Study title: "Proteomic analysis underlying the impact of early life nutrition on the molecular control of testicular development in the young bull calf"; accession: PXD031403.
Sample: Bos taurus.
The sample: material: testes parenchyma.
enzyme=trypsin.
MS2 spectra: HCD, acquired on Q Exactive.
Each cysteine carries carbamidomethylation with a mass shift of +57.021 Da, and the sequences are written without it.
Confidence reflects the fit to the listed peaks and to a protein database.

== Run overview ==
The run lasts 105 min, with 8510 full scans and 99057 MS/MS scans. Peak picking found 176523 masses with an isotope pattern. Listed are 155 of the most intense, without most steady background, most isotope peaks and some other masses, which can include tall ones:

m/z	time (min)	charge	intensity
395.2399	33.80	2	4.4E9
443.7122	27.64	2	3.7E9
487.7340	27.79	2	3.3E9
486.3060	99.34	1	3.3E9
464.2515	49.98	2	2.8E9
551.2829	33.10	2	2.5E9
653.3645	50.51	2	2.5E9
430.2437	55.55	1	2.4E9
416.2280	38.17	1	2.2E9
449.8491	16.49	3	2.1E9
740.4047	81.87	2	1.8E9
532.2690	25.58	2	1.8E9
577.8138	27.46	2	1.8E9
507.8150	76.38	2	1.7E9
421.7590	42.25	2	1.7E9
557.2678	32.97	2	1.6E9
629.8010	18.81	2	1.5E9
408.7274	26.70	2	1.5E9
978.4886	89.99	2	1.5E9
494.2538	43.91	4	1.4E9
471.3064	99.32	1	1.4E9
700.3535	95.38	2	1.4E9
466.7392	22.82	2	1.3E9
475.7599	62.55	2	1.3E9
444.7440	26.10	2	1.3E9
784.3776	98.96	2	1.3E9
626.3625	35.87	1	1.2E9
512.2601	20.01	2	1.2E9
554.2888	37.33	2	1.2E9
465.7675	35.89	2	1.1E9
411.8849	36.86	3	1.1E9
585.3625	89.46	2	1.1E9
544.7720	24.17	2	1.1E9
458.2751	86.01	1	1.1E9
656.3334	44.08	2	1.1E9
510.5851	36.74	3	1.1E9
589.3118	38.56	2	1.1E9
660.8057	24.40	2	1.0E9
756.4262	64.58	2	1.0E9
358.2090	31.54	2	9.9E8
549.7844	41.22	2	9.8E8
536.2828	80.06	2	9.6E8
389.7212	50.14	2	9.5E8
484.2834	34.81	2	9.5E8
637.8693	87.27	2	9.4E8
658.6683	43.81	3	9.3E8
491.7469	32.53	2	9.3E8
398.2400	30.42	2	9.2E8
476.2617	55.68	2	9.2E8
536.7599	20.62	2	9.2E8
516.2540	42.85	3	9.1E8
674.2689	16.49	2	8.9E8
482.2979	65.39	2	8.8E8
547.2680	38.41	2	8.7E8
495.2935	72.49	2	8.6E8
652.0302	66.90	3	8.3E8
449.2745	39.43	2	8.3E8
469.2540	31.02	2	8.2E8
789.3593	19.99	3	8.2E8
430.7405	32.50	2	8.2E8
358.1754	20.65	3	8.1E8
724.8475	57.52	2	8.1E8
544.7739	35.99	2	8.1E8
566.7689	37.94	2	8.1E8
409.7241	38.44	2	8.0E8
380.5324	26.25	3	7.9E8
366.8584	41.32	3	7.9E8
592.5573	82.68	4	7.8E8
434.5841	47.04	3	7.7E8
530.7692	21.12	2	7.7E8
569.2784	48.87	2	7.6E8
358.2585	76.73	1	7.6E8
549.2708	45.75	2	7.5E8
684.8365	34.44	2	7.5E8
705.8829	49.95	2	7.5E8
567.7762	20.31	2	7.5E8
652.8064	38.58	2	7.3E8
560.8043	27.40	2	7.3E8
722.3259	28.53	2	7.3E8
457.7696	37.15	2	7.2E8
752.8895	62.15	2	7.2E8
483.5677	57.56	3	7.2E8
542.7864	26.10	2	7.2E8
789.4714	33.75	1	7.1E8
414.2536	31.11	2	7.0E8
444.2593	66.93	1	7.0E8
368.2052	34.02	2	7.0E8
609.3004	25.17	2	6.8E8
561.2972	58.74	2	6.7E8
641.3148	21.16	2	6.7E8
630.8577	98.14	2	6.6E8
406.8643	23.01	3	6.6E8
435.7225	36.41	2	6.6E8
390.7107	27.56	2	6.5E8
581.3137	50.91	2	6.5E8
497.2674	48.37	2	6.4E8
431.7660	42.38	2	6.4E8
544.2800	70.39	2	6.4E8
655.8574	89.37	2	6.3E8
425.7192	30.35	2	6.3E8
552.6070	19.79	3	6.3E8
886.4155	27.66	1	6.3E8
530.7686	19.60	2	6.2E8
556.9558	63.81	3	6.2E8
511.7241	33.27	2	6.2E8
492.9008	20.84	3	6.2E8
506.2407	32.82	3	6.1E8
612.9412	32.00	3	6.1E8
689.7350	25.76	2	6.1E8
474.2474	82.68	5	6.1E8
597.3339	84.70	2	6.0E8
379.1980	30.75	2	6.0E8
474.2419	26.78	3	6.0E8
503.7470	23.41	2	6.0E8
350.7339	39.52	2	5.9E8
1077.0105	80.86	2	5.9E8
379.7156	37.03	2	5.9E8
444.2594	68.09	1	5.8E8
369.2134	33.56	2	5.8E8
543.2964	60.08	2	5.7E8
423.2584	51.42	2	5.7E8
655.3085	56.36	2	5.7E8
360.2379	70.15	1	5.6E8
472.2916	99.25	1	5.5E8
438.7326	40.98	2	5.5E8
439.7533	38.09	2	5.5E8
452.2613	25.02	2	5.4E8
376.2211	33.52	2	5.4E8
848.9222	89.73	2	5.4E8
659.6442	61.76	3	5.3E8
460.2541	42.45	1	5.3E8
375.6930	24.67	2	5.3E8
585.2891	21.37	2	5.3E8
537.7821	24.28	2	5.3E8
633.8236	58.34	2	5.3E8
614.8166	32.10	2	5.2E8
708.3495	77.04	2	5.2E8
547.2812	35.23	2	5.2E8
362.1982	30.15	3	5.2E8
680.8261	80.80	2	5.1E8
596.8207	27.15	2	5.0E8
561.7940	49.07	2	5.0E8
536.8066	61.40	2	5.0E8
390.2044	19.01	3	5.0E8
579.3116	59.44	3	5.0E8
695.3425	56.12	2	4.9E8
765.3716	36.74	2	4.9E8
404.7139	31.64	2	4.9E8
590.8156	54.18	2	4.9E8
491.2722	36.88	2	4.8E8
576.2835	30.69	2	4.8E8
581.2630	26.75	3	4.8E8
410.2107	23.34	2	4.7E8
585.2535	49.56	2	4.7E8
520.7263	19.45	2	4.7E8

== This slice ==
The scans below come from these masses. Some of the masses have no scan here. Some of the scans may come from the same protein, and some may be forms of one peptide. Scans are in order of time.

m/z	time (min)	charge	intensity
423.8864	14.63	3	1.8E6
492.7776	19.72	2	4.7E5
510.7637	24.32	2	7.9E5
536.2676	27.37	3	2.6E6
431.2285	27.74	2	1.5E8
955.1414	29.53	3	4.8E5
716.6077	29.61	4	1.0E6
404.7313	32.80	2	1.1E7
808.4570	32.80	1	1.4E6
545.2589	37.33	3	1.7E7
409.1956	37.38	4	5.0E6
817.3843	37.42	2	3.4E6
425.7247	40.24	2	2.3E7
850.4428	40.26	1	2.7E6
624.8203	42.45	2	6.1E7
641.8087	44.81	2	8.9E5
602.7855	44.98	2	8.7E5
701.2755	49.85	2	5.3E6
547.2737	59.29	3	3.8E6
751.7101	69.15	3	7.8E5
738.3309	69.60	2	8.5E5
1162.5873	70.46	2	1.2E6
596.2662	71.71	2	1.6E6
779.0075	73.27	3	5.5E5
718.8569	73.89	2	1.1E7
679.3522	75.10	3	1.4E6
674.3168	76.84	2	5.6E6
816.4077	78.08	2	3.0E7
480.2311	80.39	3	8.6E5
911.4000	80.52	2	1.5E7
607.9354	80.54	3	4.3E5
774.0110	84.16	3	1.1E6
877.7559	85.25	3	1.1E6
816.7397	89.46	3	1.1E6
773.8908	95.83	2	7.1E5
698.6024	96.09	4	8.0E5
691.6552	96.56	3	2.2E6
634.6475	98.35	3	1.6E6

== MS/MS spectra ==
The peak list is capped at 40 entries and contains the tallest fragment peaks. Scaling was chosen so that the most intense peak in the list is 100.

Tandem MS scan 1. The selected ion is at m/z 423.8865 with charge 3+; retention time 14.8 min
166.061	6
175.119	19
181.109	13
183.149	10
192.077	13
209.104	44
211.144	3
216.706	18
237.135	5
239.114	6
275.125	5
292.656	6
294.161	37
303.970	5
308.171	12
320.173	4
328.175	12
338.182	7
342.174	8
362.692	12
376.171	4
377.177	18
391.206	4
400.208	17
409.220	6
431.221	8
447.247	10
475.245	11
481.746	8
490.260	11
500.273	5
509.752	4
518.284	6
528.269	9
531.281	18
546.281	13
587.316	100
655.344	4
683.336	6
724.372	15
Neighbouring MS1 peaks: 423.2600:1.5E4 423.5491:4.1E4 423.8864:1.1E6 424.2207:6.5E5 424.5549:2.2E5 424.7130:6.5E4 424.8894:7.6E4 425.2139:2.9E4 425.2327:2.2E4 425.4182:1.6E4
Peak labels: 175.119: y1 +R; 377.177: y3 +SD; 490.260: y4 +I; 587.316: y5 +P; 294.161: y5^2+; 724.372: y6 +H; 362.692: y6^2+; 431.221: y7^2+ +H; 481.746: y8^2+ +T; 531.281: y9^2+ +V; 400.208: y10^3+ +H; 209.104: b2 +AH; 308.171: b3 +V; 409.220: b4 +T; 546.281: b5 +H; 683.336: b6 +H; 342.174: b6^2+; 447.247: b8^2+ +PI; 391.206: b4-H2O; 528.269: b5-H2O; 181.109: a2; 518.284: a5; 655.344: a6; 183.149: int(PI-CO); 211.144: int(PI); 237.135: int(HV); 239.114: int(TH); 275.125: int(HH); 320.173: int(HVT-H2O); 338.182: int(HVT); 376.171: int(THH); 475.245: int(HVTH)
Possible identities: {"AHVTHHPISDR": "50%", "AHVTHHPLSDR": "50%"}
I/L variants: identical fragment masses.
From: MHC class I molecule (D18.3, Q95395)

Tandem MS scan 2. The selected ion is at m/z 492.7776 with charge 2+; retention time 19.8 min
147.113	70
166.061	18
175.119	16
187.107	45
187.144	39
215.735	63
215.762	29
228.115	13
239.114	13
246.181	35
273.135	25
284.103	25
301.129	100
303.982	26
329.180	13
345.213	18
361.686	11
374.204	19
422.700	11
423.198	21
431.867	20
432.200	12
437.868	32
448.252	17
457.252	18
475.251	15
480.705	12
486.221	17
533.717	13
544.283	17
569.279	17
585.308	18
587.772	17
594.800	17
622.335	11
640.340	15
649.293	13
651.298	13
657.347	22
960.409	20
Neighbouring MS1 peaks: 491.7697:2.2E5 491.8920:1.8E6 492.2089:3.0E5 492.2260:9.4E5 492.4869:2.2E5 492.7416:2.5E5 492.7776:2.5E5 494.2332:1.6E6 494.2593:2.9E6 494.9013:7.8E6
Peak labels: none made
Possible identities: no reliable match

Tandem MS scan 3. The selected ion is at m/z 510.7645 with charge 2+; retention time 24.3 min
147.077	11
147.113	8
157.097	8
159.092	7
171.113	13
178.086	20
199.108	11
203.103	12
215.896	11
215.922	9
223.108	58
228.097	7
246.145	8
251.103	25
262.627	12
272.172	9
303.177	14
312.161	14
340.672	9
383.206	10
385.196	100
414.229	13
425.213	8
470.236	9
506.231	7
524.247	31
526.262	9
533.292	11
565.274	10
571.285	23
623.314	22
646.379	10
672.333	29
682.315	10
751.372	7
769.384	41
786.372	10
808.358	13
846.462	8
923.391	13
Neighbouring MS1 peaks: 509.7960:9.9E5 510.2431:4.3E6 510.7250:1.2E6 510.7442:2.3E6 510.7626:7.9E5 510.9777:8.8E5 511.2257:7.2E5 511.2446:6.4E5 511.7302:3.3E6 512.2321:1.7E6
Peak labels: 147.113: y1 +K; 533.292: y5; 646.379: y6 +I; 846.462: y8 +AE; 228.097: b3-H2O; 147.077: a2
Possible identities: {"SSAEIVTEGK": "90%"}
From: Sentrin-specific protease 7 (SENP7, A7MBJ2)

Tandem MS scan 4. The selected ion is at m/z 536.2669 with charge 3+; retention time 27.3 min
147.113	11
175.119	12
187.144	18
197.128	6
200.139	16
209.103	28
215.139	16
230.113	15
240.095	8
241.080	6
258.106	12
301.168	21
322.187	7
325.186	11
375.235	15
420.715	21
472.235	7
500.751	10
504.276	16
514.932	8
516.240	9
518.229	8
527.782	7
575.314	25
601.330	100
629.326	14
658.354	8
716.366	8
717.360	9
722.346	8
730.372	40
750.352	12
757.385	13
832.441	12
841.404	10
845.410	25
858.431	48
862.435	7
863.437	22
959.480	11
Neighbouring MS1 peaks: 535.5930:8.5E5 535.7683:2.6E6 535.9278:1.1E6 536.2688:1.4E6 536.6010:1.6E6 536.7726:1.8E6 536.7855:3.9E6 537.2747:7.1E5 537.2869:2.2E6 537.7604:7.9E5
Peak labels: 175.119: y1 +R; 375.235: y3 +VT; 504.276: y4 +E; 575.314: y5 +A; 722.346: y6 +M(ox); 516.240: b4; 629.326: b5 +L; 757.385: b6 +Q; 658.354: y6-CH4SO; 730.372: y12-H2O^2+; 601.330: a5; 514.932: precursor-CH4SO^3+
Possible identities: {"ERETLQQM(ox)AEVTR": "99%"}
From: Glucosidase 2 subunit beta (PRKCSH, Q28034)

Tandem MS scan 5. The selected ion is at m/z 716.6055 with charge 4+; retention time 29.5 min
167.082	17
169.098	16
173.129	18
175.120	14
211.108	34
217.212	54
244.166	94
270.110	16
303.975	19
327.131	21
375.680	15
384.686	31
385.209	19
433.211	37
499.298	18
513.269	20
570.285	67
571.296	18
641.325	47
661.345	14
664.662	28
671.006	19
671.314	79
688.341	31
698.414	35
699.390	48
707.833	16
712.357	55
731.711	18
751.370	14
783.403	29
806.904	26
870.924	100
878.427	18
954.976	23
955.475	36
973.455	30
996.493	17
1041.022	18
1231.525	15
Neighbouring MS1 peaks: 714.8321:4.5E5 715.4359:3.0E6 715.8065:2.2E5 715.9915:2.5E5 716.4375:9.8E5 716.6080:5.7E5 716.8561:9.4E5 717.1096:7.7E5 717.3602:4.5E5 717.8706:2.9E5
Peak labels: 244.166: y2 +PK; 513.269: y5 +PGD; 570.285: y6 +G; 641.325: y7 +A; 712.357: y8 +A; 783.403: y9 +A; 955.475: y11 +TA; 731.711: y23^3+; 671.314: b5; 384.686: b6^2+ +P; 433.211: b7^2+ +P; 806.904: b14^2+; 870.924: b15^2+ +Q; 954.976: b17^2+ +PA; 1041.022: b19^2+ +TA; 375.680: b6-H2O^2+; 996.493: b18-H2O^2+; 169.098: int(PA); 270.110: int(PGD); 327.131: int(GPGD)
Possible identities: {"QRQEEPPPGPQRPDQPATAAAAGPGDPK": "90%"}
From: Telomerase RNA component interacting RNase (TRIR, F1MHW3)

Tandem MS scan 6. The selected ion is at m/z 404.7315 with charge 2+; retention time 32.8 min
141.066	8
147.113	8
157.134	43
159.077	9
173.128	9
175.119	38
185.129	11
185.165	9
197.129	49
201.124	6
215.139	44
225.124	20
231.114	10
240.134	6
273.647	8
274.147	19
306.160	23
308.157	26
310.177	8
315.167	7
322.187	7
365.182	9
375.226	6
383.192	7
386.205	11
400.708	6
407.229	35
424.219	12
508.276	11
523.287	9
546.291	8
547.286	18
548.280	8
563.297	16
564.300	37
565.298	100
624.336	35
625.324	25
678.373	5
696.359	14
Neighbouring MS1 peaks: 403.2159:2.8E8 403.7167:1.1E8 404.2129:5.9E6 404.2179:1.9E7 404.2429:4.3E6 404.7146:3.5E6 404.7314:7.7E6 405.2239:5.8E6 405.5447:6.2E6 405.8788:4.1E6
Peak labels: 147.113: y1 +K; 310.177: y2 +Y; 424.219: y3 +N; 523.287: y4 +V; 624.336: y5 +T; 185.129: b2 +AL; 157.134: a2
Possible identities: {"ALTVNYK": "99%"}
From: Sulfide:quinone oxidoreductase, mitochondrial (SQOR, F1MKF8)

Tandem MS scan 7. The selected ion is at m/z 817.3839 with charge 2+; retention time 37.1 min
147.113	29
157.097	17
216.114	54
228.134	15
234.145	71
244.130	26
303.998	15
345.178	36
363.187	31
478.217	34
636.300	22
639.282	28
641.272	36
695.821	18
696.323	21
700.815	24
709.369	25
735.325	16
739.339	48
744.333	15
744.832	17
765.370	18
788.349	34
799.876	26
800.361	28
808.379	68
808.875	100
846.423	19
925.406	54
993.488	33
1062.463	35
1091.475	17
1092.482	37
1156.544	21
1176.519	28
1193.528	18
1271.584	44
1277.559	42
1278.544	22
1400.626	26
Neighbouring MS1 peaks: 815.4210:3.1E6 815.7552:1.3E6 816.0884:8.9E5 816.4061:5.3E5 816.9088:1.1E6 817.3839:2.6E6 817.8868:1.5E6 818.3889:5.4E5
Peak labels: 147.113: y1 +K; 234.145: y2 +S; 363.187: y3 +E; 478.217: y4 +D; 641.272: y5 +Y; 788.349: y6 +F; 925.406: y7 +H; 1062.463: y8 +H; 1176.519: y9 +N; 1277.559: y10 +T; 639.282: y10^2+; 695.821: y11^2+ +L; 739.339: y12^2+ +S; 157.097: b2 +GV; 244.130: b3 +S; 709.369: b7; 846.423: b8 +H; 993.488: b9 +F; 1156.544: b10 +Y; 1271.584: b11 +D; 636.300: b11^2+; 1400.626: b12 +E; 700.815: b12^2+; 744.333: b13^2+ +S; 345.178: y3-H2O; 735.325: b13-H2O^2+; 808.379: precursor-H2O^2+; 808.875: precursor-NH3^2+; 696.323: y11^2+ M+1; 744.832: b13^2+ M+1
Possible identities: {"GVSLTNHHFYDESK": "99%"}
From: Glucosidase 2 subunit beta (PRKCSH, Q28034)

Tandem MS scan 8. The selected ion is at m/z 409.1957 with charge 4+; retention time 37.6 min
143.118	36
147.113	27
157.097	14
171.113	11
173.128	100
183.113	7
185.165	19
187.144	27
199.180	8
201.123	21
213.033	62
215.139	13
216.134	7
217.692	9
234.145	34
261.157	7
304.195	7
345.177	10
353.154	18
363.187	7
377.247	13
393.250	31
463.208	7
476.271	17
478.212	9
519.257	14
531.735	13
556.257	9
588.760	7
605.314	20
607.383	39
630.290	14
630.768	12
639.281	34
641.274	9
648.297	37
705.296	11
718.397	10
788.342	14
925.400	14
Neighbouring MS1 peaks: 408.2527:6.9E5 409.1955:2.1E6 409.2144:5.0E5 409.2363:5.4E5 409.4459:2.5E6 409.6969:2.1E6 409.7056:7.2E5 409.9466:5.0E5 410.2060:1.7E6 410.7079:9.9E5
The same neutral mass as scan 7, at another charge and at about the same time. Recurring here: scan 7's y1, y2, y3, y4, y5, y6, y7 and y10^2+.
Peak labels: 147.113: y1 +K; 234.145: y2 +S; 363.187: y3 +E; 478.212: y4 +D; 641.274: y5 +Y; 788.342: y6 +F; 925.400: y7 +H; 463.208: y7^2+; 531.735: y8^2+ +H; 588.760: y9^2+ +N; 639.281: y10^2+ +T; 157.097: b2 +GV; 345.177: y3-H2O; 630.768: y10-NH3^2+; 216.134: a3; 353.154: int(TNH)
Possible identities: {"GVSLTNHHFYDESK": "99%"}
From: Glucosidase 2 subunit beta (PRKCSH, Q28034)

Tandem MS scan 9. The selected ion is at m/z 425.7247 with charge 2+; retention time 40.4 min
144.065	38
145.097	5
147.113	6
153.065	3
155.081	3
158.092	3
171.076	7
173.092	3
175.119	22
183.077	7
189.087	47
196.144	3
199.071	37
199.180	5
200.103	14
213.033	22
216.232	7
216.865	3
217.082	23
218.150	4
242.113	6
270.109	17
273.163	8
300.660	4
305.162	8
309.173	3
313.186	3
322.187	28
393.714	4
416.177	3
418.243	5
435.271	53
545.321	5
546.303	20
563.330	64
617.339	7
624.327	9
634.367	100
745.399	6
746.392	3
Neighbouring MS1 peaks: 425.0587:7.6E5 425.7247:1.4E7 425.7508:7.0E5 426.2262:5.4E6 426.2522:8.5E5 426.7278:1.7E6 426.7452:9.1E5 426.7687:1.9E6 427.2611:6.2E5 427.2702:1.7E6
Peak labels: 175.119: y1 +R; 322.187: y2 +F; 435.271: y3 +I; 563.330: y4 +Q; 634.367: y5 +A; 217.082: b2 +DT; 416.177: b4 +AQ; 158.092: y1-NH3; 305.162: y2-NH3; 418.243: y3-NH3; 545.321: y4-H2O; 546.303: y4-NH3; 617.339: y5-NH3; 309.173: y5-NH3^2+; 199.071: b2-H2O; 270.109: b3-H2O; 189.087: a2; 145.097: int(TA-CO); 155.081: int(TA-H2O); 173.092: int(TA); 200.103: int(AQ); 313.186: int(AQI)
Possible identities: {"DTAQIFR": "99%"}
From: MHC class I molecule (D18.3, Q95395)

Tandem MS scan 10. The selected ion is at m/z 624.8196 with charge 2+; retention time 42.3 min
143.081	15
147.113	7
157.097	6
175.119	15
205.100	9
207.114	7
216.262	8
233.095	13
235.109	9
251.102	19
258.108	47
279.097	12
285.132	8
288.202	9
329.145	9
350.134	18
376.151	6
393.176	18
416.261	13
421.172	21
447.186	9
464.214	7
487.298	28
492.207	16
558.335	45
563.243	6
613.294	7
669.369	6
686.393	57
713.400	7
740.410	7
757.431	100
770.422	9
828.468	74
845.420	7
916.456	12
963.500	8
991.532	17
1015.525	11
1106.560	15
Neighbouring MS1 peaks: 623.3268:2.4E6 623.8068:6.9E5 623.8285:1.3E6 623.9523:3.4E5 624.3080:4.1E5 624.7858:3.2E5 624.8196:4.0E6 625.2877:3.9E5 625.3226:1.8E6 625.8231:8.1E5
Peak labels: 175.119: y1 +R; 288.202: y2 +L; 416.261: y3 +Q; 487.298: y4 +A; 558.335: y5 +A; 686.393: y6 +Q; 757.431: y7 +A; 828.468: y8 +A; 991.532: y9 +Y; 1106.560: y10 +D; 143.081: b2 +AA; 258.108: b3 +D; 421.172: b4 +Y; 492.207: b5 +A; 563.243: b6 +A; 669.369: y6-NH3; 740.410: y7-NH3; 393.176: a4; 464.214: a5; 207.114: int(YA-CO); 235.109: int(YA); 251.102: int(DY-CO); 279.097: int(DY); 350.134: int(ADY)
Possible identities: {"AADYAAQAAQLR": "99%"}
From: Heme-binding protein 1 (HEBP1, Q148C9)

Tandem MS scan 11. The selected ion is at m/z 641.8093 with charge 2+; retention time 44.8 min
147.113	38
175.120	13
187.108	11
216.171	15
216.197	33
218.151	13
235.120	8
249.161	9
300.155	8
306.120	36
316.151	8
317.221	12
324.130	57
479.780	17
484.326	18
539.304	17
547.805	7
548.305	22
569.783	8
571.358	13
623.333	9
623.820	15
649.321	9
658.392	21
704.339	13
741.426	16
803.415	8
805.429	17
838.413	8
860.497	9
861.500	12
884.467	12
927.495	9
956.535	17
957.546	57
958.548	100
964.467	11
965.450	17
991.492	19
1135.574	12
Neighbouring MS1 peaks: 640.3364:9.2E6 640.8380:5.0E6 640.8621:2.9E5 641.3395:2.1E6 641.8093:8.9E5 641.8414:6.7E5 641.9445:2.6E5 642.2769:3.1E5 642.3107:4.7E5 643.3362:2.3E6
Peak labels: 175.120: y1 +R; 484.326: y4 +PVI; 571.358: y5 +S; 658.392: y6 +S; 805.429: y7 +M(ox); 991.492: y9 +GE; 569.783: y10^2+ +F; 741.426: y7-CH4SO; 927.495: y9-CH4SO
Possible identities: {"SGFGEM(ox)SSPVIR": "90%"}
From: Nuclear pore complex protein (NUP107, E1BDU0)

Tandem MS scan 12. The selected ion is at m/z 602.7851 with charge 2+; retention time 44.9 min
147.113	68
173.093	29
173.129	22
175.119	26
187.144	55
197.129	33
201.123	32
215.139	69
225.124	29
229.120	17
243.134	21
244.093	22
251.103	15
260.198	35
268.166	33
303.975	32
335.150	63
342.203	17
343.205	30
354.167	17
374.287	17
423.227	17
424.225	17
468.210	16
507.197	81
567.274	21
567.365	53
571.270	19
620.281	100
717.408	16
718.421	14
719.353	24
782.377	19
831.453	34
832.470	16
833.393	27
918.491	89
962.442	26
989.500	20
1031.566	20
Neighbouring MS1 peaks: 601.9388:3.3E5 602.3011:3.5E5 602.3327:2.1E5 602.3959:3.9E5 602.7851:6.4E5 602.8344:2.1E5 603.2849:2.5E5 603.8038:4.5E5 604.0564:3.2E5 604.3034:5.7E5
Peak labels: 175.119: y1 +R; 335.150: y2 +C; 507.197: y4 +GD; 620.281: y5 +I; 719.353: y6 +V; 833.393: y7 +N; 962.442: y8 +E; 243.134: b2 +EL; 225.124: b2-H2O; 354.167: b3-H2O; 468.210: b4-H2O; 567.274: b5-H2O; 215.139: a2
Possible identities: {"ELENVIGDCR": "99%"}
From: Arsenite methyltransferase (AS3MT, Q58DQ0)

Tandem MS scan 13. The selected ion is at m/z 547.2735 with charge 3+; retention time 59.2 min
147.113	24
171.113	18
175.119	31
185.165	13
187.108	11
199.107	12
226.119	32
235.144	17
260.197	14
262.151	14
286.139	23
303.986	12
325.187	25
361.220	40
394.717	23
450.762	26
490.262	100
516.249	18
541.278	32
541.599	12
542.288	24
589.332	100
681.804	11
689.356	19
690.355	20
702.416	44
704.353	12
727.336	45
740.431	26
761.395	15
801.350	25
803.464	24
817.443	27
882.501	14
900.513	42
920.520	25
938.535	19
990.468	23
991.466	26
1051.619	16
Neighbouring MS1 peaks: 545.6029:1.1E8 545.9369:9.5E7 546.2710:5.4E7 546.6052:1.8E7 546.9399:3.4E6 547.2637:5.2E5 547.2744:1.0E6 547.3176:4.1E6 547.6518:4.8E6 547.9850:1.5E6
Peak labels: 147.113: y1 +K; 260.197: y2 +I; 689.356: y12-H2O^2+; 681.804: b12-H2O^2+; 541.278: precursor-H2O^3+; 541.599: precursor-NH3^3+
Possible identities: {"EDLHTLFSNHGEIK": "60%"}
From: Lupus La protein homolog (SSB, P10881), if the peptide is right
Likely co-fragmented peptide: KVPQVSTPTLVEVSR/3 at m/z 547.32, with 175.119: y1; 262.151: y2; 361.220: y3; 490.262: y4; 589.332: y5; 702.416: y6; 740.431: b7; 803.464: y7; 900.513: y8; 938.535: b9; 1051.619: b10

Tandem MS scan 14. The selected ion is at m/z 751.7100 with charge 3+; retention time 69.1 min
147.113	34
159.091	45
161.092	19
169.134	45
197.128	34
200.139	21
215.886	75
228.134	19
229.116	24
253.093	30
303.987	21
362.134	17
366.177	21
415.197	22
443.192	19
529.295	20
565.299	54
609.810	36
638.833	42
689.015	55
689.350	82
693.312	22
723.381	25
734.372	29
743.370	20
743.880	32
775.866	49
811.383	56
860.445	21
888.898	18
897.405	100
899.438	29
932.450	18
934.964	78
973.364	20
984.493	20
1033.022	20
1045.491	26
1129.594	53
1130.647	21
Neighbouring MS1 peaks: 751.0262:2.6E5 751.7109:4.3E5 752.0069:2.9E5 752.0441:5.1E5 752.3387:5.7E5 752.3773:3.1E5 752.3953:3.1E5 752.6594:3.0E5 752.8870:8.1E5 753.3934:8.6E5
Peak labels: 147.113: y1 +K; 984.493: y8; 899.438: y16^2+; 934.964: y17^2+ +A; 1033.022: y19^2+ +PV; 689.015: y19^3+; 723.381: y6-H2O; 1045.491: b20-NH3^2+; 161.092: a2; 159.091: immonium W; 689.350: y19^3+ M+1
Possible identities: {"TSPVADAAGWVDVDKDTLQHK": "90%"}
From: Sulfide:quinone oxidoreductase, mitochondrial (SQOR, F1MKF8)

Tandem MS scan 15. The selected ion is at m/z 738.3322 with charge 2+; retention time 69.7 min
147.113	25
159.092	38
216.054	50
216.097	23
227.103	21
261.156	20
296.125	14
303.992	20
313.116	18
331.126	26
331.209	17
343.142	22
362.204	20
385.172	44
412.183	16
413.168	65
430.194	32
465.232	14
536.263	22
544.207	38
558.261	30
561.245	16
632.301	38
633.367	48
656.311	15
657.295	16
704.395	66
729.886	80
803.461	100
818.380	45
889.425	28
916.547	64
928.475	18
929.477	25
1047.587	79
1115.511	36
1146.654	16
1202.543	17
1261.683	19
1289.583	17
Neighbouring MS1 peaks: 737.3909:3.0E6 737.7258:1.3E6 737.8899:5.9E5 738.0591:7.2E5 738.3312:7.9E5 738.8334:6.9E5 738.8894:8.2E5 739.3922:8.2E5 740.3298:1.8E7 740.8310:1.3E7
Peak labels: 331.209: y3 +VGR; 632.301: y6 +ADD; 818.380: y7 +W; 889.425: y8 +A; 1115.511: y10 +PE; 558.261: y10^2+; 1202.543: y11 +S; 1289.583: y12 +S; 343.142: b3-H2O; 385.172: int(SPEA); 159.092: immonium W
Possible identities: {"WSSPEAWADDVGR": "99%"}
From: Metallophosphoesterase 1 (MPPE1, A0A3Q1MCX7)
Likely co-fragmented peptide: QSDVMIVAGTLTNK/2 at m/z 738.89, with 147.113: y1; 216.097: b2; 261.156: y2; 331.126: b3; 362.204: y3; 430.194: b4; 704.395: y7; 803.461: y8; 916.547: y9; 1047.587: y10; 1146.654: y11; 1261.683: y12

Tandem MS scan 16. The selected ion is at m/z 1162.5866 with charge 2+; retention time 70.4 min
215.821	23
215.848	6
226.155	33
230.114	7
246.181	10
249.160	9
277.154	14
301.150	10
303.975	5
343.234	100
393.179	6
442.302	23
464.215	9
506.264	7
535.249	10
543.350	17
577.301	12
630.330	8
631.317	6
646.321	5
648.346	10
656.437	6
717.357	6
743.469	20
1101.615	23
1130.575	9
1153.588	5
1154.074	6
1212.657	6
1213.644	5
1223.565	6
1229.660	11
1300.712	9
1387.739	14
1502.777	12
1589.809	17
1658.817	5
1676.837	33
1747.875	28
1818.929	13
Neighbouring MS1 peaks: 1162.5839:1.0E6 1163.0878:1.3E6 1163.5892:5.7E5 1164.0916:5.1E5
Peak labels: 246.181: y2 +KV; 343.234: y3 +P; 442.302: y4 +V; 543.350: y5 +T; 656.437: y6 +L; 743.469: y7 +S; 1101.615: y11; 1229.660: y12 +Q; 1300.712: y13 +A; 1387.739: y14 +S; 1502.777: y15 +D; 1589.809: y16 +S; 1676.837: y17 +S; 1747.875: y18 +A; 1818.929: y19 +A; 277.154: b2 +IY; 506.264: b4 +TQ; 577.301: b5 +A; 648.346: b6 +A; 1223.565: b12; 1212.657: y12-NH3; 1658.817: y17-H2O; 630.330: b6-H2O; 631.317: b6-NH3; 717.357: b7-H2O; 249.160: a2; 1153.588: precursor-H2O^2+; 1154.074: precursor-NH3^2+; 226.155: int(PK); 230.114: int(TQ); 301.150: int(TQA); 393.179: int(YTQ); 464.215: int(YTQA)
Possible identities: {"IYTQAASSDSAQGSDVSLTVPKV": "99%"}
From: MHC class I molecule (D18.3, Q95395)

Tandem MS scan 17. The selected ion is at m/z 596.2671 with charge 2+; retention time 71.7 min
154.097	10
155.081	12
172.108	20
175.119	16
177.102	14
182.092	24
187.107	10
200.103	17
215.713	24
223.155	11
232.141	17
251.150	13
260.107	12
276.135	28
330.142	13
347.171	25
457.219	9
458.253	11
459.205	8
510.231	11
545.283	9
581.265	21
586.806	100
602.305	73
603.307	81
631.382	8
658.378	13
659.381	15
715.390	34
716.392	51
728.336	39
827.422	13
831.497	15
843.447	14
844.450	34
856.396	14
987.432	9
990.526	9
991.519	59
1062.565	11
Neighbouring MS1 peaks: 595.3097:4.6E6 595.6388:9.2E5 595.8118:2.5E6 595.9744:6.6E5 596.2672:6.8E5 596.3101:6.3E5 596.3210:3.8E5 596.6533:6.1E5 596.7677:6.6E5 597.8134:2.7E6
Peak labels: 175.119: y1 +R; 232.141: y2 +G; 347.171: y3 +D; 510.231: y4 +Y; 581.265: y5 +A; 728.336: y6 +F; 856.396: y7 +Q; 987.432: y8 +M; 330.142: y3-NH3; 177.102: a2
Possible identities: {"GFMQFAYDGR": "99%"}
From: MHC class I molecule (D18.3, Q95395)
Likely co-fragmented peptide: QAFQIGSPWR/2 at m/z 595.31, with 200.103: b2; 458.253: y3; 545.283: y4; 602.305: y5; 715.390: y6; 843.447: y7

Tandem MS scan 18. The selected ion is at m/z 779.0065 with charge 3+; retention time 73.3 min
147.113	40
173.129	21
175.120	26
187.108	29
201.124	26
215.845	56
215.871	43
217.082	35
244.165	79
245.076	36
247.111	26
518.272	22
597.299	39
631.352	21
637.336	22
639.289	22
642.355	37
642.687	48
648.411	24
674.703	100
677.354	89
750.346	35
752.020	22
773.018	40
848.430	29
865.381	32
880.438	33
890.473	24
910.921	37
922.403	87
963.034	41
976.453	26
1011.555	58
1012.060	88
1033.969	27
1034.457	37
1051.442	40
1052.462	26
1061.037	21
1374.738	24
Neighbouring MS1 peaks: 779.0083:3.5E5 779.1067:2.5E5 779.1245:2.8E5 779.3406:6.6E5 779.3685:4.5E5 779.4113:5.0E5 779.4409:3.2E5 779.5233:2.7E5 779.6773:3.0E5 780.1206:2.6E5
Peak labels: 175.120: y1 +R; 639.289: y4 +YWD; 865.381: y6 +PE; 922.403: y7 +G; 1051.442: y8 +E; 245.076: b2 +DE; 597.299: b5 +PRV; 880.438: b7 +PW; 217.082: a2
Possible identities: {"DEPRVPWM(ox)EQEGPEYWDR": "90%"}
From: MHC class I molecule (D18.3, Q95395)

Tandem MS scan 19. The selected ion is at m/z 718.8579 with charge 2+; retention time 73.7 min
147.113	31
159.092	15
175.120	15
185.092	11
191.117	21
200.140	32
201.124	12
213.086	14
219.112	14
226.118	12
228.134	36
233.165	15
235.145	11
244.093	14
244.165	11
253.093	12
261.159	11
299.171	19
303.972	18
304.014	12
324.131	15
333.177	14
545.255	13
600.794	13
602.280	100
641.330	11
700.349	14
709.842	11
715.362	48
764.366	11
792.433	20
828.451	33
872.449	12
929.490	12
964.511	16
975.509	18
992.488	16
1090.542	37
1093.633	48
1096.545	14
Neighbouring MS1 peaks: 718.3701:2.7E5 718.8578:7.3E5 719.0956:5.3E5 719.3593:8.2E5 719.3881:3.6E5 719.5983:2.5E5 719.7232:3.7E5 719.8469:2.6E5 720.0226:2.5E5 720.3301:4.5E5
Peak labels: 147.113: y1 +K; 333.177: y3 +GE; 545.255: y5 +PD; 602.280: y6 +G; 715.362: y7 +I; 828.451: y8 +L; 975.509: y9 +F; 1090.542: y10 +D; 219.112: b2 +FA; 600.794: y11-H2O^2+; 191.117: a2; 709.842: precursor-H2O^2+; 185.092: int(PD-CO); 213.086: int(PD); 233.165: int(FL-CO); 244.093: int(QD); 261.159: int(FL)
Possible identities: {"FAQDFLIGPDGEK": "99%"}
From: Arsenite methyltransferase (AS3MT, Q58DQ0)

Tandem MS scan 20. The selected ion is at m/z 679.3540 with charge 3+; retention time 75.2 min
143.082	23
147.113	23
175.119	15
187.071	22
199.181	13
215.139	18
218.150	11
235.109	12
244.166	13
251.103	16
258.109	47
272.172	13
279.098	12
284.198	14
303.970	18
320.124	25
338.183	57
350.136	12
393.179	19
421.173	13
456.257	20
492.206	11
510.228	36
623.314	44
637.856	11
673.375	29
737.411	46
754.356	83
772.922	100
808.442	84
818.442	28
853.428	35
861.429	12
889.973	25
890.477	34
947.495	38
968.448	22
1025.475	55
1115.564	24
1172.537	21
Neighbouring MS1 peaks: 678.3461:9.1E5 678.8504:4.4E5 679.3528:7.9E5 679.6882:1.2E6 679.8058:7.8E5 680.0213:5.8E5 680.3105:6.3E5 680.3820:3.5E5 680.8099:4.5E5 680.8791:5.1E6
Compared with scan 10, this peptide measures about 787.42 Da heavier. The peaks in common include that scan's b2, b3, b4 and b5.
Peak labels: 147.113: y1 +K; 218.150: y2 +A; 637.856: y12^2+; 673.375: y13^2+ +A; 737.411: y14^2+ +Q; 772.922: y15^2+ +A; 808.442: y16^2+ +A; 889.973: y17^2+ +Y; 947.495: y18^2+ +D; 143.082: b2 +AA; 258.109: b3 +D; 421.173: b4 +Y; 492.206: b5 +A; 393.179: a4; 350.136: int(ADY); 890.477: y17^2+ M+1
Possible identities: {"AADYAAQAAQLRSALESTAK": "90%"}
From: Heme-binding protein 1 (HEBP1, Q148C9)
Likely co-fragmented peptide: GEFGDVMLGDYR/2 at m/z 679.81, with 175.119: y1; 187.071: b2; 338.183: y2; 510.228: y4; 623.314: y5; 754.356: y6; 853.428: y7; 968.448: y8; 1025.475: y9; 1172.537: y10

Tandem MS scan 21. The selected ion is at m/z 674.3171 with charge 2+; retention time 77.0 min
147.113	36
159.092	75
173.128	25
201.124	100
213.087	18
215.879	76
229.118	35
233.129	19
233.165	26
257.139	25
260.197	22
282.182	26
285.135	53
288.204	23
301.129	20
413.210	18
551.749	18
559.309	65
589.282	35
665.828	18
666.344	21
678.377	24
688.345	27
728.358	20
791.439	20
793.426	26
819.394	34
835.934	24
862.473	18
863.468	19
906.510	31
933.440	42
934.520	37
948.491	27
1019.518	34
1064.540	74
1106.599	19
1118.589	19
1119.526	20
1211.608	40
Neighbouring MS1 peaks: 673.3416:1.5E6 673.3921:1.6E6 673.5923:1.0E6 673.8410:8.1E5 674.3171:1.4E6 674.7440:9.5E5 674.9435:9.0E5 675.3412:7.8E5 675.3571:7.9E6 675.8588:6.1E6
Peak labels: 147.113: y1 +K; 260.197: y2 +I; 559.309: y5 +PSD; 688.345: y6 +E; 819.394: y7 +M; 933.440: y8 +N; 1119.526: y9 +W; 229.118: b2 +DI; 551.749: y9-NH3^2+; 201.124: a2; 159.092: immonium W
Possible identities: {"DIWNMEPSDIK": "99%"}
From: Glycogen phosphorylase, liver form (PYGL, Q0VCM4)

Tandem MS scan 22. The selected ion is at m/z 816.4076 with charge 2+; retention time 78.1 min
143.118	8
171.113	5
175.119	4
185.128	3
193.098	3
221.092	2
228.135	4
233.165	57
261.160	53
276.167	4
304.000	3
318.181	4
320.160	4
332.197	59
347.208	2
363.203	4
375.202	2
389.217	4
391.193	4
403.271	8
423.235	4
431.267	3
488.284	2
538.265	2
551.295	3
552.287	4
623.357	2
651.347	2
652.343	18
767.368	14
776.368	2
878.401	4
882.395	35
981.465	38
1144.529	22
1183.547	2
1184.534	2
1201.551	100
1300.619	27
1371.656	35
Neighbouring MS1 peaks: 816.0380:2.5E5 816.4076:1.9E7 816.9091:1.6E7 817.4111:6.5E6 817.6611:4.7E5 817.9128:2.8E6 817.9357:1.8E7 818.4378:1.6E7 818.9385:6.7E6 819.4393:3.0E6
Peak labels: 175.119: y1 +R; 276.167: y2 +T; 423.235: y3 +F; 551.295: y4 +Q; 652.343: y5 +T; 767.368: y6 +D; 882.395: y7 +D; 981.465: y8 +V; 1144.529: y9 +Y; 1201.551: y10 +G; 1300.619: y11 +V; 1371.656: y12 +A; 261.160: b2 +FI; 332.197: b3 +A; 431.267: b4 +V; 488.284: b5 +G; 651.347: b6 +Y; 1183.547: y10-H2O; 1184.534: y10-NH3; 233.165: a2; 403.271: a4; 623.357: a6; 143.118: int(AV-CO); 171.113: int(AV); 185.128: int(IA); 193.098: int(GY-CO); 221.092: int(GY); 228.135: int(AVG); 320.160: int(VGY)
Possible identities: {"FIAVGYVDDTQFTR": "99%"}
From: MHC class I molecule (D18.3, Q95395)

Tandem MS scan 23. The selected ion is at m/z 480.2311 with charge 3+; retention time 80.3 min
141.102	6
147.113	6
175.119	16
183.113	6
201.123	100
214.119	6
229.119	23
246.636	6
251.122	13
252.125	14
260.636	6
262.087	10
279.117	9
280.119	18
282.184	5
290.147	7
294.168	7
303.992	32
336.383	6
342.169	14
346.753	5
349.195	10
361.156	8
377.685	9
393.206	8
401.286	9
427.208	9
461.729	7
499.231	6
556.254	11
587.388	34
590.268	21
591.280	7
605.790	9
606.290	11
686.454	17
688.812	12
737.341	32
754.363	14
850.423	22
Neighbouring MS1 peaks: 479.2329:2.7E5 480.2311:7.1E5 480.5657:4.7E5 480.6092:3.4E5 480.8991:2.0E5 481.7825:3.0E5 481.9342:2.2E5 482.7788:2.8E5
Peak labels: 175.119: y1 +R; 290.147: y2 +D; 427.208: y3 +H; 590.268: y4 +Y; 737.341: y5 +F; 850.423: y6 +L; 499.231: y7^2+ +M(ox); 556.254: y8^2+ +N; 605.790: y9^2+ +V; 229.119: b2 +DL; 201.123: a2; 214.119: int(VN); 262.087: int(NM(ox)); 361.156: int(VNM(ox)); 606.290: y9^2+ M+1
Possible identities: {"DLVNM(ox)LFYHDR": "99%"}
From: Glycogen phosphorylase, liver form (PYGL, Q0VCM4)
Likely co-fragmented peptide: RHPEYAVSVLLR/3 at m/z 480.61, with 294.168: b2; 401.286: y3; 587.388: y5; 686.454: y6; 754.363: b6

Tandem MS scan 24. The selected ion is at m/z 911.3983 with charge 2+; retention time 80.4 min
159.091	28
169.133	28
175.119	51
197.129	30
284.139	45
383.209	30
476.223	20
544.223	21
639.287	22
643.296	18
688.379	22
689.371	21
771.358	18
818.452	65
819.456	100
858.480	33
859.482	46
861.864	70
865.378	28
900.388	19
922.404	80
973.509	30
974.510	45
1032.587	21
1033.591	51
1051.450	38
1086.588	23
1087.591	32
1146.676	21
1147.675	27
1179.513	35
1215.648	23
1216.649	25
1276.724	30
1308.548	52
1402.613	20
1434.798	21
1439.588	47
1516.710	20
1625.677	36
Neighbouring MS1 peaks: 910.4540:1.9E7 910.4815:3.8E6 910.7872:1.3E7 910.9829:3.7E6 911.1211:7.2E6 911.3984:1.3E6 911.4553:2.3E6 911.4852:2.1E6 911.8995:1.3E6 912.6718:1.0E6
Compared with scan 18, the neutral mass is about 513.22 Da lighter. Recurring here: that scan's y1, y4, y6, y7 and y8.
Peak labels: 175.119: y1 +R; 476.223: y3 +WD; 639.287: y4 +Y; 865.378: y6 +PE; 922.404: y7 +G; 1051.450: y8 +E; 1179.513: y9 +Q; 1308.548: y10 +E; 1439.588: y11 +M; 1625.677: y12 +W; 861.864: y13^2+ +P; 197.129: b2 +VP; 383.209: b3 +W; 643.296: b5 +ME; 771.358: b6 +Q; 900.388: b7 +E; 169.133: a2; 284.139: int(PW); 544.223: int(PWME); 159.091: immonium W
Possible identities: {"VPWMEQEGPEYWDR": "99%"}
From: MHC class I molecule (D18.3, Q95395)

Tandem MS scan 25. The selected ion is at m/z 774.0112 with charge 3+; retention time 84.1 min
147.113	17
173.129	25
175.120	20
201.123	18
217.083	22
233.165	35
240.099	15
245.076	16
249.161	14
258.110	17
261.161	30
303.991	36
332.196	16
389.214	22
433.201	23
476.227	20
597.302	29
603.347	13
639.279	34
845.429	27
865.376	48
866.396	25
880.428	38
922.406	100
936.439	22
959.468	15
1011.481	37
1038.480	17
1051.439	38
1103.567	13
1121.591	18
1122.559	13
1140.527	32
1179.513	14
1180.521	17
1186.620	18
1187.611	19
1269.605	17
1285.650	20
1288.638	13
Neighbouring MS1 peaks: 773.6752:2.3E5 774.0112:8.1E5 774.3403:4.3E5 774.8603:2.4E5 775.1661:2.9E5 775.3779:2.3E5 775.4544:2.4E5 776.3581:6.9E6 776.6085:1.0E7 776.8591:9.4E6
Peak labels: 175.120: y1 +R; 476.227: y3 +WD; 639.279: y4 +Y; 865.376: y6 +PE; 433.201: y6^2+; 922.406: y7 +G; 1051.439: y8 +E; 1179.513: y9 +Q; 245.076: b2 +DE; 597.302: b5 +PRV; 880.428: b7 +PW; 1011.481: b8 +M; 1140.527: b9 +E; 217.083: a2; 240.099: int(EQ-H2O); 258.110: int(EQ); 1180.521: y9 M+1
Possible identities: {"DEPRVPWMEQEGPEYWDR via the M+1 peak": "99%"}
From: MHC class I molecule (D18.3, Q95395)

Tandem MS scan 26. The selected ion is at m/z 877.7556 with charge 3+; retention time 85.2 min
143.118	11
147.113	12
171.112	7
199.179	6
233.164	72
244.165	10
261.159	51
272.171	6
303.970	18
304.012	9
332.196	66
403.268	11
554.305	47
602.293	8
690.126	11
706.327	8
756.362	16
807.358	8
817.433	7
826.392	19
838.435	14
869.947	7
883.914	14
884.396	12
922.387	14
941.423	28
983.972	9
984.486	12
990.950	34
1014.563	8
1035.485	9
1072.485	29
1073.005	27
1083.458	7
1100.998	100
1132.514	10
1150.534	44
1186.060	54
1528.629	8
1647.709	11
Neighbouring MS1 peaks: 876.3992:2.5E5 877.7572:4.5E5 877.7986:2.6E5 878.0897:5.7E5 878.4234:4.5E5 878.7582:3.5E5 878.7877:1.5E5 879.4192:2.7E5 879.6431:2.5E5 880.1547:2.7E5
Peak labels: 272.171: y2 +PR; 554.305: y5 +APN; 756.362: y7 +SD; 826.392: y14^2+; 883.914: y15^2+ +D; 941.423: y16^2+ +D; 990.950: y17^2+ +V; 1072.485: y18^2+ +Y; 1100.998: y19^2+ +G; 1150.534: y20^2+ +V; 1186.060: y21^2+ +A; 261.159: b2 +FI; 332.196: b3 +A; 233.164: a2; 143.118: int(AV-CO); 171.112: int(AV)
Possible identities: {"FIAVGYVDDTQFTRFDSDAPNPR": "99%"}
From: MHC class I molecule (D18.3, Q95395)

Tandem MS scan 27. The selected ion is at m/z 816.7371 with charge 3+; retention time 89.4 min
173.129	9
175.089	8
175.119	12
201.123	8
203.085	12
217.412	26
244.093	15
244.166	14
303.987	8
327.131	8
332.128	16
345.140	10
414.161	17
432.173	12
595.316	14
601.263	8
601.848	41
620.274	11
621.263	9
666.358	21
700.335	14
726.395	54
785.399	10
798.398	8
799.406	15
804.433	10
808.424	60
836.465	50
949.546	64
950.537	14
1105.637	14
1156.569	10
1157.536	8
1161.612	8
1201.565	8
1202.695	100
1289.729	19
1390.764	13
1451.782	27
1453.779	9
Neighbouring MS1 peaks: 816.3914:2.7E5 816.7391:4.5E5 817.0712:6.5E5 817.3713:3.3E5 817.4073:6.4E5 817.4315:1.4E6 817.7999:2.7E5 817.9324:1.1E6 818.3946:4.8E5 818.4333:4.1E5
Peak labels: 175.119: y1 +R; 785.399: y6; 1451.782: y13; 726.395: y13^2+; 804.433: y15^2+ +GV; 203.085: b2 +MA; 332.128: b3 +E; 175.089: a2
Possible identities: {"MAEYTSSAGVPSLNAALMHTLQR": "90%"}
From: Golgi SNAP receptor complex member 1 (GOSR1, Q2TBU3)
Likely co-fragmented peptide: QDTSPGVLGLAASYVR/2 at m/z 817.43, with 244.093: b2; 345.140: b3; 432.173: b4; 595.316: y5; 666.358: y6; 798.398: b8; 836.465: y8; 949.546: y9; 1105.637: y11; 1202.695: y12; 1289.729: y13; 1390.764: y14

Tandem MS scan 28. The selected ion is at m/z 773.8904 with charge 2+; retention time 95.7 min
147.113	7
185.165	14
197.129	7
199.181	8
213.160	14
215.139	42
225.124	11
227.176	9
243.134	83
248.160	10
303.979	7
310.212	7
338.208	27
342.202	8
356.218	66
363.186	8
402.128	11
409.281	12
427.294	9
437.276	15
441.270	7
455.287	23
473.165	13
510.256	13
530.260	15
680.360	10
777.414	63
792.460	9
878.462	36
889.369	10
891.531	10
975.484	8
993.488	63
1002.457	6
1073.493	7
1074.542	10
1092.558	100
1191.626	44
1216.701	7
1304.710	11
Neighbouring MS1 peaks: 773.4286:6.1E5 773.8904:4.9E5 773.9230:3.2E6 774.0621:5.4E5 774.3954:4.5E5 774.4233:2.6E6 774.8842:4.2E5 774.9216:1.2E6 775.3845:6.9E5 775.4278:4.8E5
Peak labels: 227.176: b2 +LL; 199.181: a2
Possible identities: {"LLLGFM(ox)QFAYDGR": "60%"}
From: MHC class I molecule (D18.3, Q95395), if the peptide is right
Likely co-fragmented peptide: ELLVVDTPGLFDTK/2 at m/z 773.92, with 147.113: y1; 243.134: b2; 248.160: y2; 356.218: b3; 363.186: y3; 455.287: b4; 510.256: y4; 680.360: y6; 777.414: y7; 878.462: y8; 993.488: y9; 1092.558: y10; 1191.626: y11; 1304.710: y12

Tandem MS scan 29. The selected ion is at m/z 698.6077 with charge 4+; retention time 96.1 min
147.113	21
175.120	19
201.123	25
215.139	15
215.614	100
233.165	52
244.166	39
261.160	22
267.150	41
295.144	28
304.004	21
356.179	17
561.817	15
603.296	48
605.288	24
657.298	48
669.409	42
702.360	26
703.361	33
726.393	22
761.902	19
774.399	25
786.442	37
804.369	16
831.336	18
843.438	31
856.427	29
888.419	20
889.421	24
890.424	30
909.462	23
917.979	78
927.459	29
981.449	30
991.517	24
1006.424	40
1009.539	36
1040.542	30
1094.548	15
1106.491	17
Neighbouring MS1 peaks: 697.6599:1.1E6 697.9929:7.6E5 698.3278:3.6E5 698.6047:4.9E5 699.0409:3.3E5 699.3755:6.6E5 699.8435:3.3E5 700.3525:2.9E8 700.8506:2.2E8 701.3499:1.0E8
Peak labels: 147.113: y1 +K; 1009.539: y8; 561.817: y9^2+ +L; 726.393: y12^2+ +SLE; 843.438: y14^2+ +YA; 657.298: b6; 804.369: b7 +F; 1006.424: b9 +SD
Possible identities: {"HGGELYFSDVYASLELPEEIRTHK via the M+1 peak": "90%"}
From: Arsenite methyltransferase (AS3MT, Q58DQ0)

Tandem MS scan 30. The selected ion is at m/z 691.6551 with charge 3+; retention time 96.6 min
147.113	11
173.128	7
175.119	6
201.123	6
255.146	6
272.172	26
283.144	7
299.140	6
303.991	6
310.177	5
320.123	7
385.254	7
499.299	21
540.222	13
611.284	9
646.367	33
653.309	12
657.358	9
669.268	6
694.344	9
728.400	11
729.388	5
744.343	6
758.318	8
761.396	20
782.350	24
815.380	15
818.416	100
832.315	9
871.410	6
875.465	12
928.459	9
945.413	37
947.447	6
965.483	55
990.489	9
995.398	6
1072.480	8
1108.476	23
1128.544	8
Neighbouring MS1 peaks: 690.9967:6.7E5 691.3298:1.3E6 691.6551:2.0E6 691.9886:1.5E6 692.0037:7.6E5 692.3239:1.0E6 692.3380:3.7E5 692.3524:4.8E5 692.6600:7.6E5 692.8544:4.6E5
Peak labels: 175.119: y1 +R; 272.172: y2 +P; 385.254: y3 +L; 499.299: y4 +N; 646.367: y5 +F; 761.396: y6 +D; 818.416: y7 +G; 965.483: y8 +F; 1128.544: y9 +Y; 540.222: b4; 653.309: b5 +I; 782.350: b6 +E; 945.413: b7 +Y; 1108.476: b8 +Y; 255.146: y2-NH3; 320.123: int(FGD)
Possible identities: {"ICHQ(deam)IEYYFGDFNLPR": "95%"}
From: Lupus La protein homolog (SSB, P10881)

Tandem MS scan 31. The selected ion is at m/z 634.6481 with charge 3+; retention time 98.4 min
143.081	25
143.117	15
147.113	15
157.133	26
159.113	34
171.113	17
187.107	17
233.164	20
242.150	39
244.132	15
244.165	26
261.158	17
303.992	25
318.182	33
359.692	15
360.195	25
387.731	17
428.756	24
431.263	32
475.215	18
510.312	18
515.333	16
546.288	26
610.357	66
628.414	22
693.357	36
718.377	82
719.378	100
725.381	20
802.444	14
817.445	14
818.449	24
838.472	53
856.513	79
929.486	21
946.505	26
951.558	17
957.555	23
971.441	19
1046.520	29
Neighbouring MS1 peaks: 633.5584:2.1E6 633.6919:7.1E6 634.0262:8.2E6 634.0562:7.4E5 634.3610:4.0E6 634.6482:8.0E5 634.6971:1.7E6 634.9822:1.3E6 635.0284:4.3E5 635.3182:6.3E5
Peak labels: none made
Possible identities: no confident match

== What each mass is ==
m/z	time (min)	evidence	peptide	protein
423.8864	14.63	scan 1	AHVTHHPISDR (I or L uncertain)	D18.3
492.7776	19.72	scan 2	unlabelled	-
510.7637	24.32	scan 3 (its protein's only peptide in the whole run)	SSAEIVTEGK	SENP7 (rests on one peptide)
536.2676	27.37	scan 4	ERETLQQM(ox)AEVTR	PRKCSH
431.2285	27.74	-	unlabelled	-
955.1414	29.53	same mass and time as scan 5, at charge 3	QRQEEPPPGPQRPDQPATAAAAGPGDPK	TRIR
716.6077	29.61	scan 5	QRQEEPPPGPQRPDQPATAAAAGPGDPK	TRIR
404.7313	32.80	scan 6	ALTVNYK	SQOR
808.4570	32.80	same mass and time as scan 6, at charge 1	ALTVNYK	SQOR
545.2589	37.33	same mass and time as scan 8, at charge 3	GVSLTNHHFYDESK	PRKCSH
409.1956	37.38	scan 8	GVSLTNHHFYDESK	PRKCSH
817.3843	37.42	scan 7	GVSLTNHHFYDESK	PRKCSH
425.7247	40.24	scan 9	DTAQIFR	D18.3
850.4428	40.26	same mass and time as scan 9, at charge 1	DTAQIFR	D18.3
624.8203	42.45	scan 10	AADYAAQAAQLR	HEBP1
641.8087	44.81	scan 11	SGFGEM(ox)SSPVIR	NUP107
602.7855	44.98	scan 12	ELENVIGDCR	AS3MT
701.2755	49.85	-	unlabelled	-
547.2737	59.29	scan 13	EDLHTLFSNHGEIK (uncertain)	SSB, if the peptide is right
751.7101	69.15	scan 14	TSPVADAAGWVDVDKDTLQHK	SQOR
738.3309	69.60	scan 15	WSSPEAWADDVGR	MPPE1
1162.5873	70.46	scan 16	IYTQAASSDSAQGSDVSLTVPKV	D18.3
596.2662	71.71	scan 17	GFMQFAYDGR	D18.3
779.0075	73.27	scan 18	DEPRVPWM(ox)EQEGPEYWDR	D18.3
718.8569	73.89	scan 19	FAQDFLIGPDGEK	AS3MT
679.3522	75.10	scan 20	AADYAAQAAQLRSALESTAK	HEBP1
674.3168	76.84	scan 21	DIWNMEPSDIK	PYGL
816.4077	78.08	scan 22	FIAVGYVDDTQFTR	D18.3
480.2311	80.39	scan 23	DLVNM(ox)LFYHDR	PYGL
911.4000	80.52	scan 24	VPWMEQEGPEYWDR	D18.3
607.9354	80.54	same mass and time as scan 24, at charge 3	VPWMEQEGPEYWDR	D18.3
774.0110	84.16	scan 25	DEPRVPWMEQEGPEYWDR via the M+1 peak	D18.3
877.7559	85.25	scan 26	FIAVGYVDDTQFTRFDSDAPNPR	D18.3
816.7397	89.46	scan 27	MAEYTSSAGVPSLNAALMHTLQR	GOSR1
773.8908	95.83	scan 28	LLLGFM(ox)QFAYDGR (uncertain)	D18.3, if the peptide is right
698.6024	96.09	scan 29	HGGELYFSDVYASLELPEEIRTHK via the M+1 peak	AS3MT
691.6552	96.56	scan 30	ICHQ(deam)IEYYFGDFNLPR	SSB
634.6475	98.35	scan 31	unlabelled	-

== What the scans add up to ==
- Scans 1, 9, 16, 17, 18, 22, 24, 25 and 26: 8 peptides of MHC class I molecule (D18.3, Q95395). These scans cover residues 46-86, 93-99, 136-145, 211-221 and 339-361 of its 361 residues. Scan 28 may belong here too.
- Scans 4, 7 and 8: 2 peptides of Glucosidase 2 subunit beta (PRKCSH, Q28034). These scans cover residues 21-34 and 122-134 of its 533 residues.
- Scans 6 and 14: 2 peptides of Sulfide:quinone oxidoreductase, mitochondrial (SQOR, F1MKF8). These scans cover residues 254-260 and 306-326 of its 450 residues.
- Scans 10 and 20: 2 peptides of Heme-binding protein 1 (HEBP1, Q148C9). These scans cover residues 141-160 of its 191 residues.
- Scans 12, 19 and 29: 3 peptides of Arsenite methyltransferase (AS3MT, Q58DQ0). These scans cover residues 177-200, 242-251 and 315-327 of its 374 residues.
- Scans 21 and 23: 2 peptides of Glycogen phosphorylase, liver form (PYGL, Q0VCM4). These scans cover residues 761-771 and 824-834 of its 851 residues.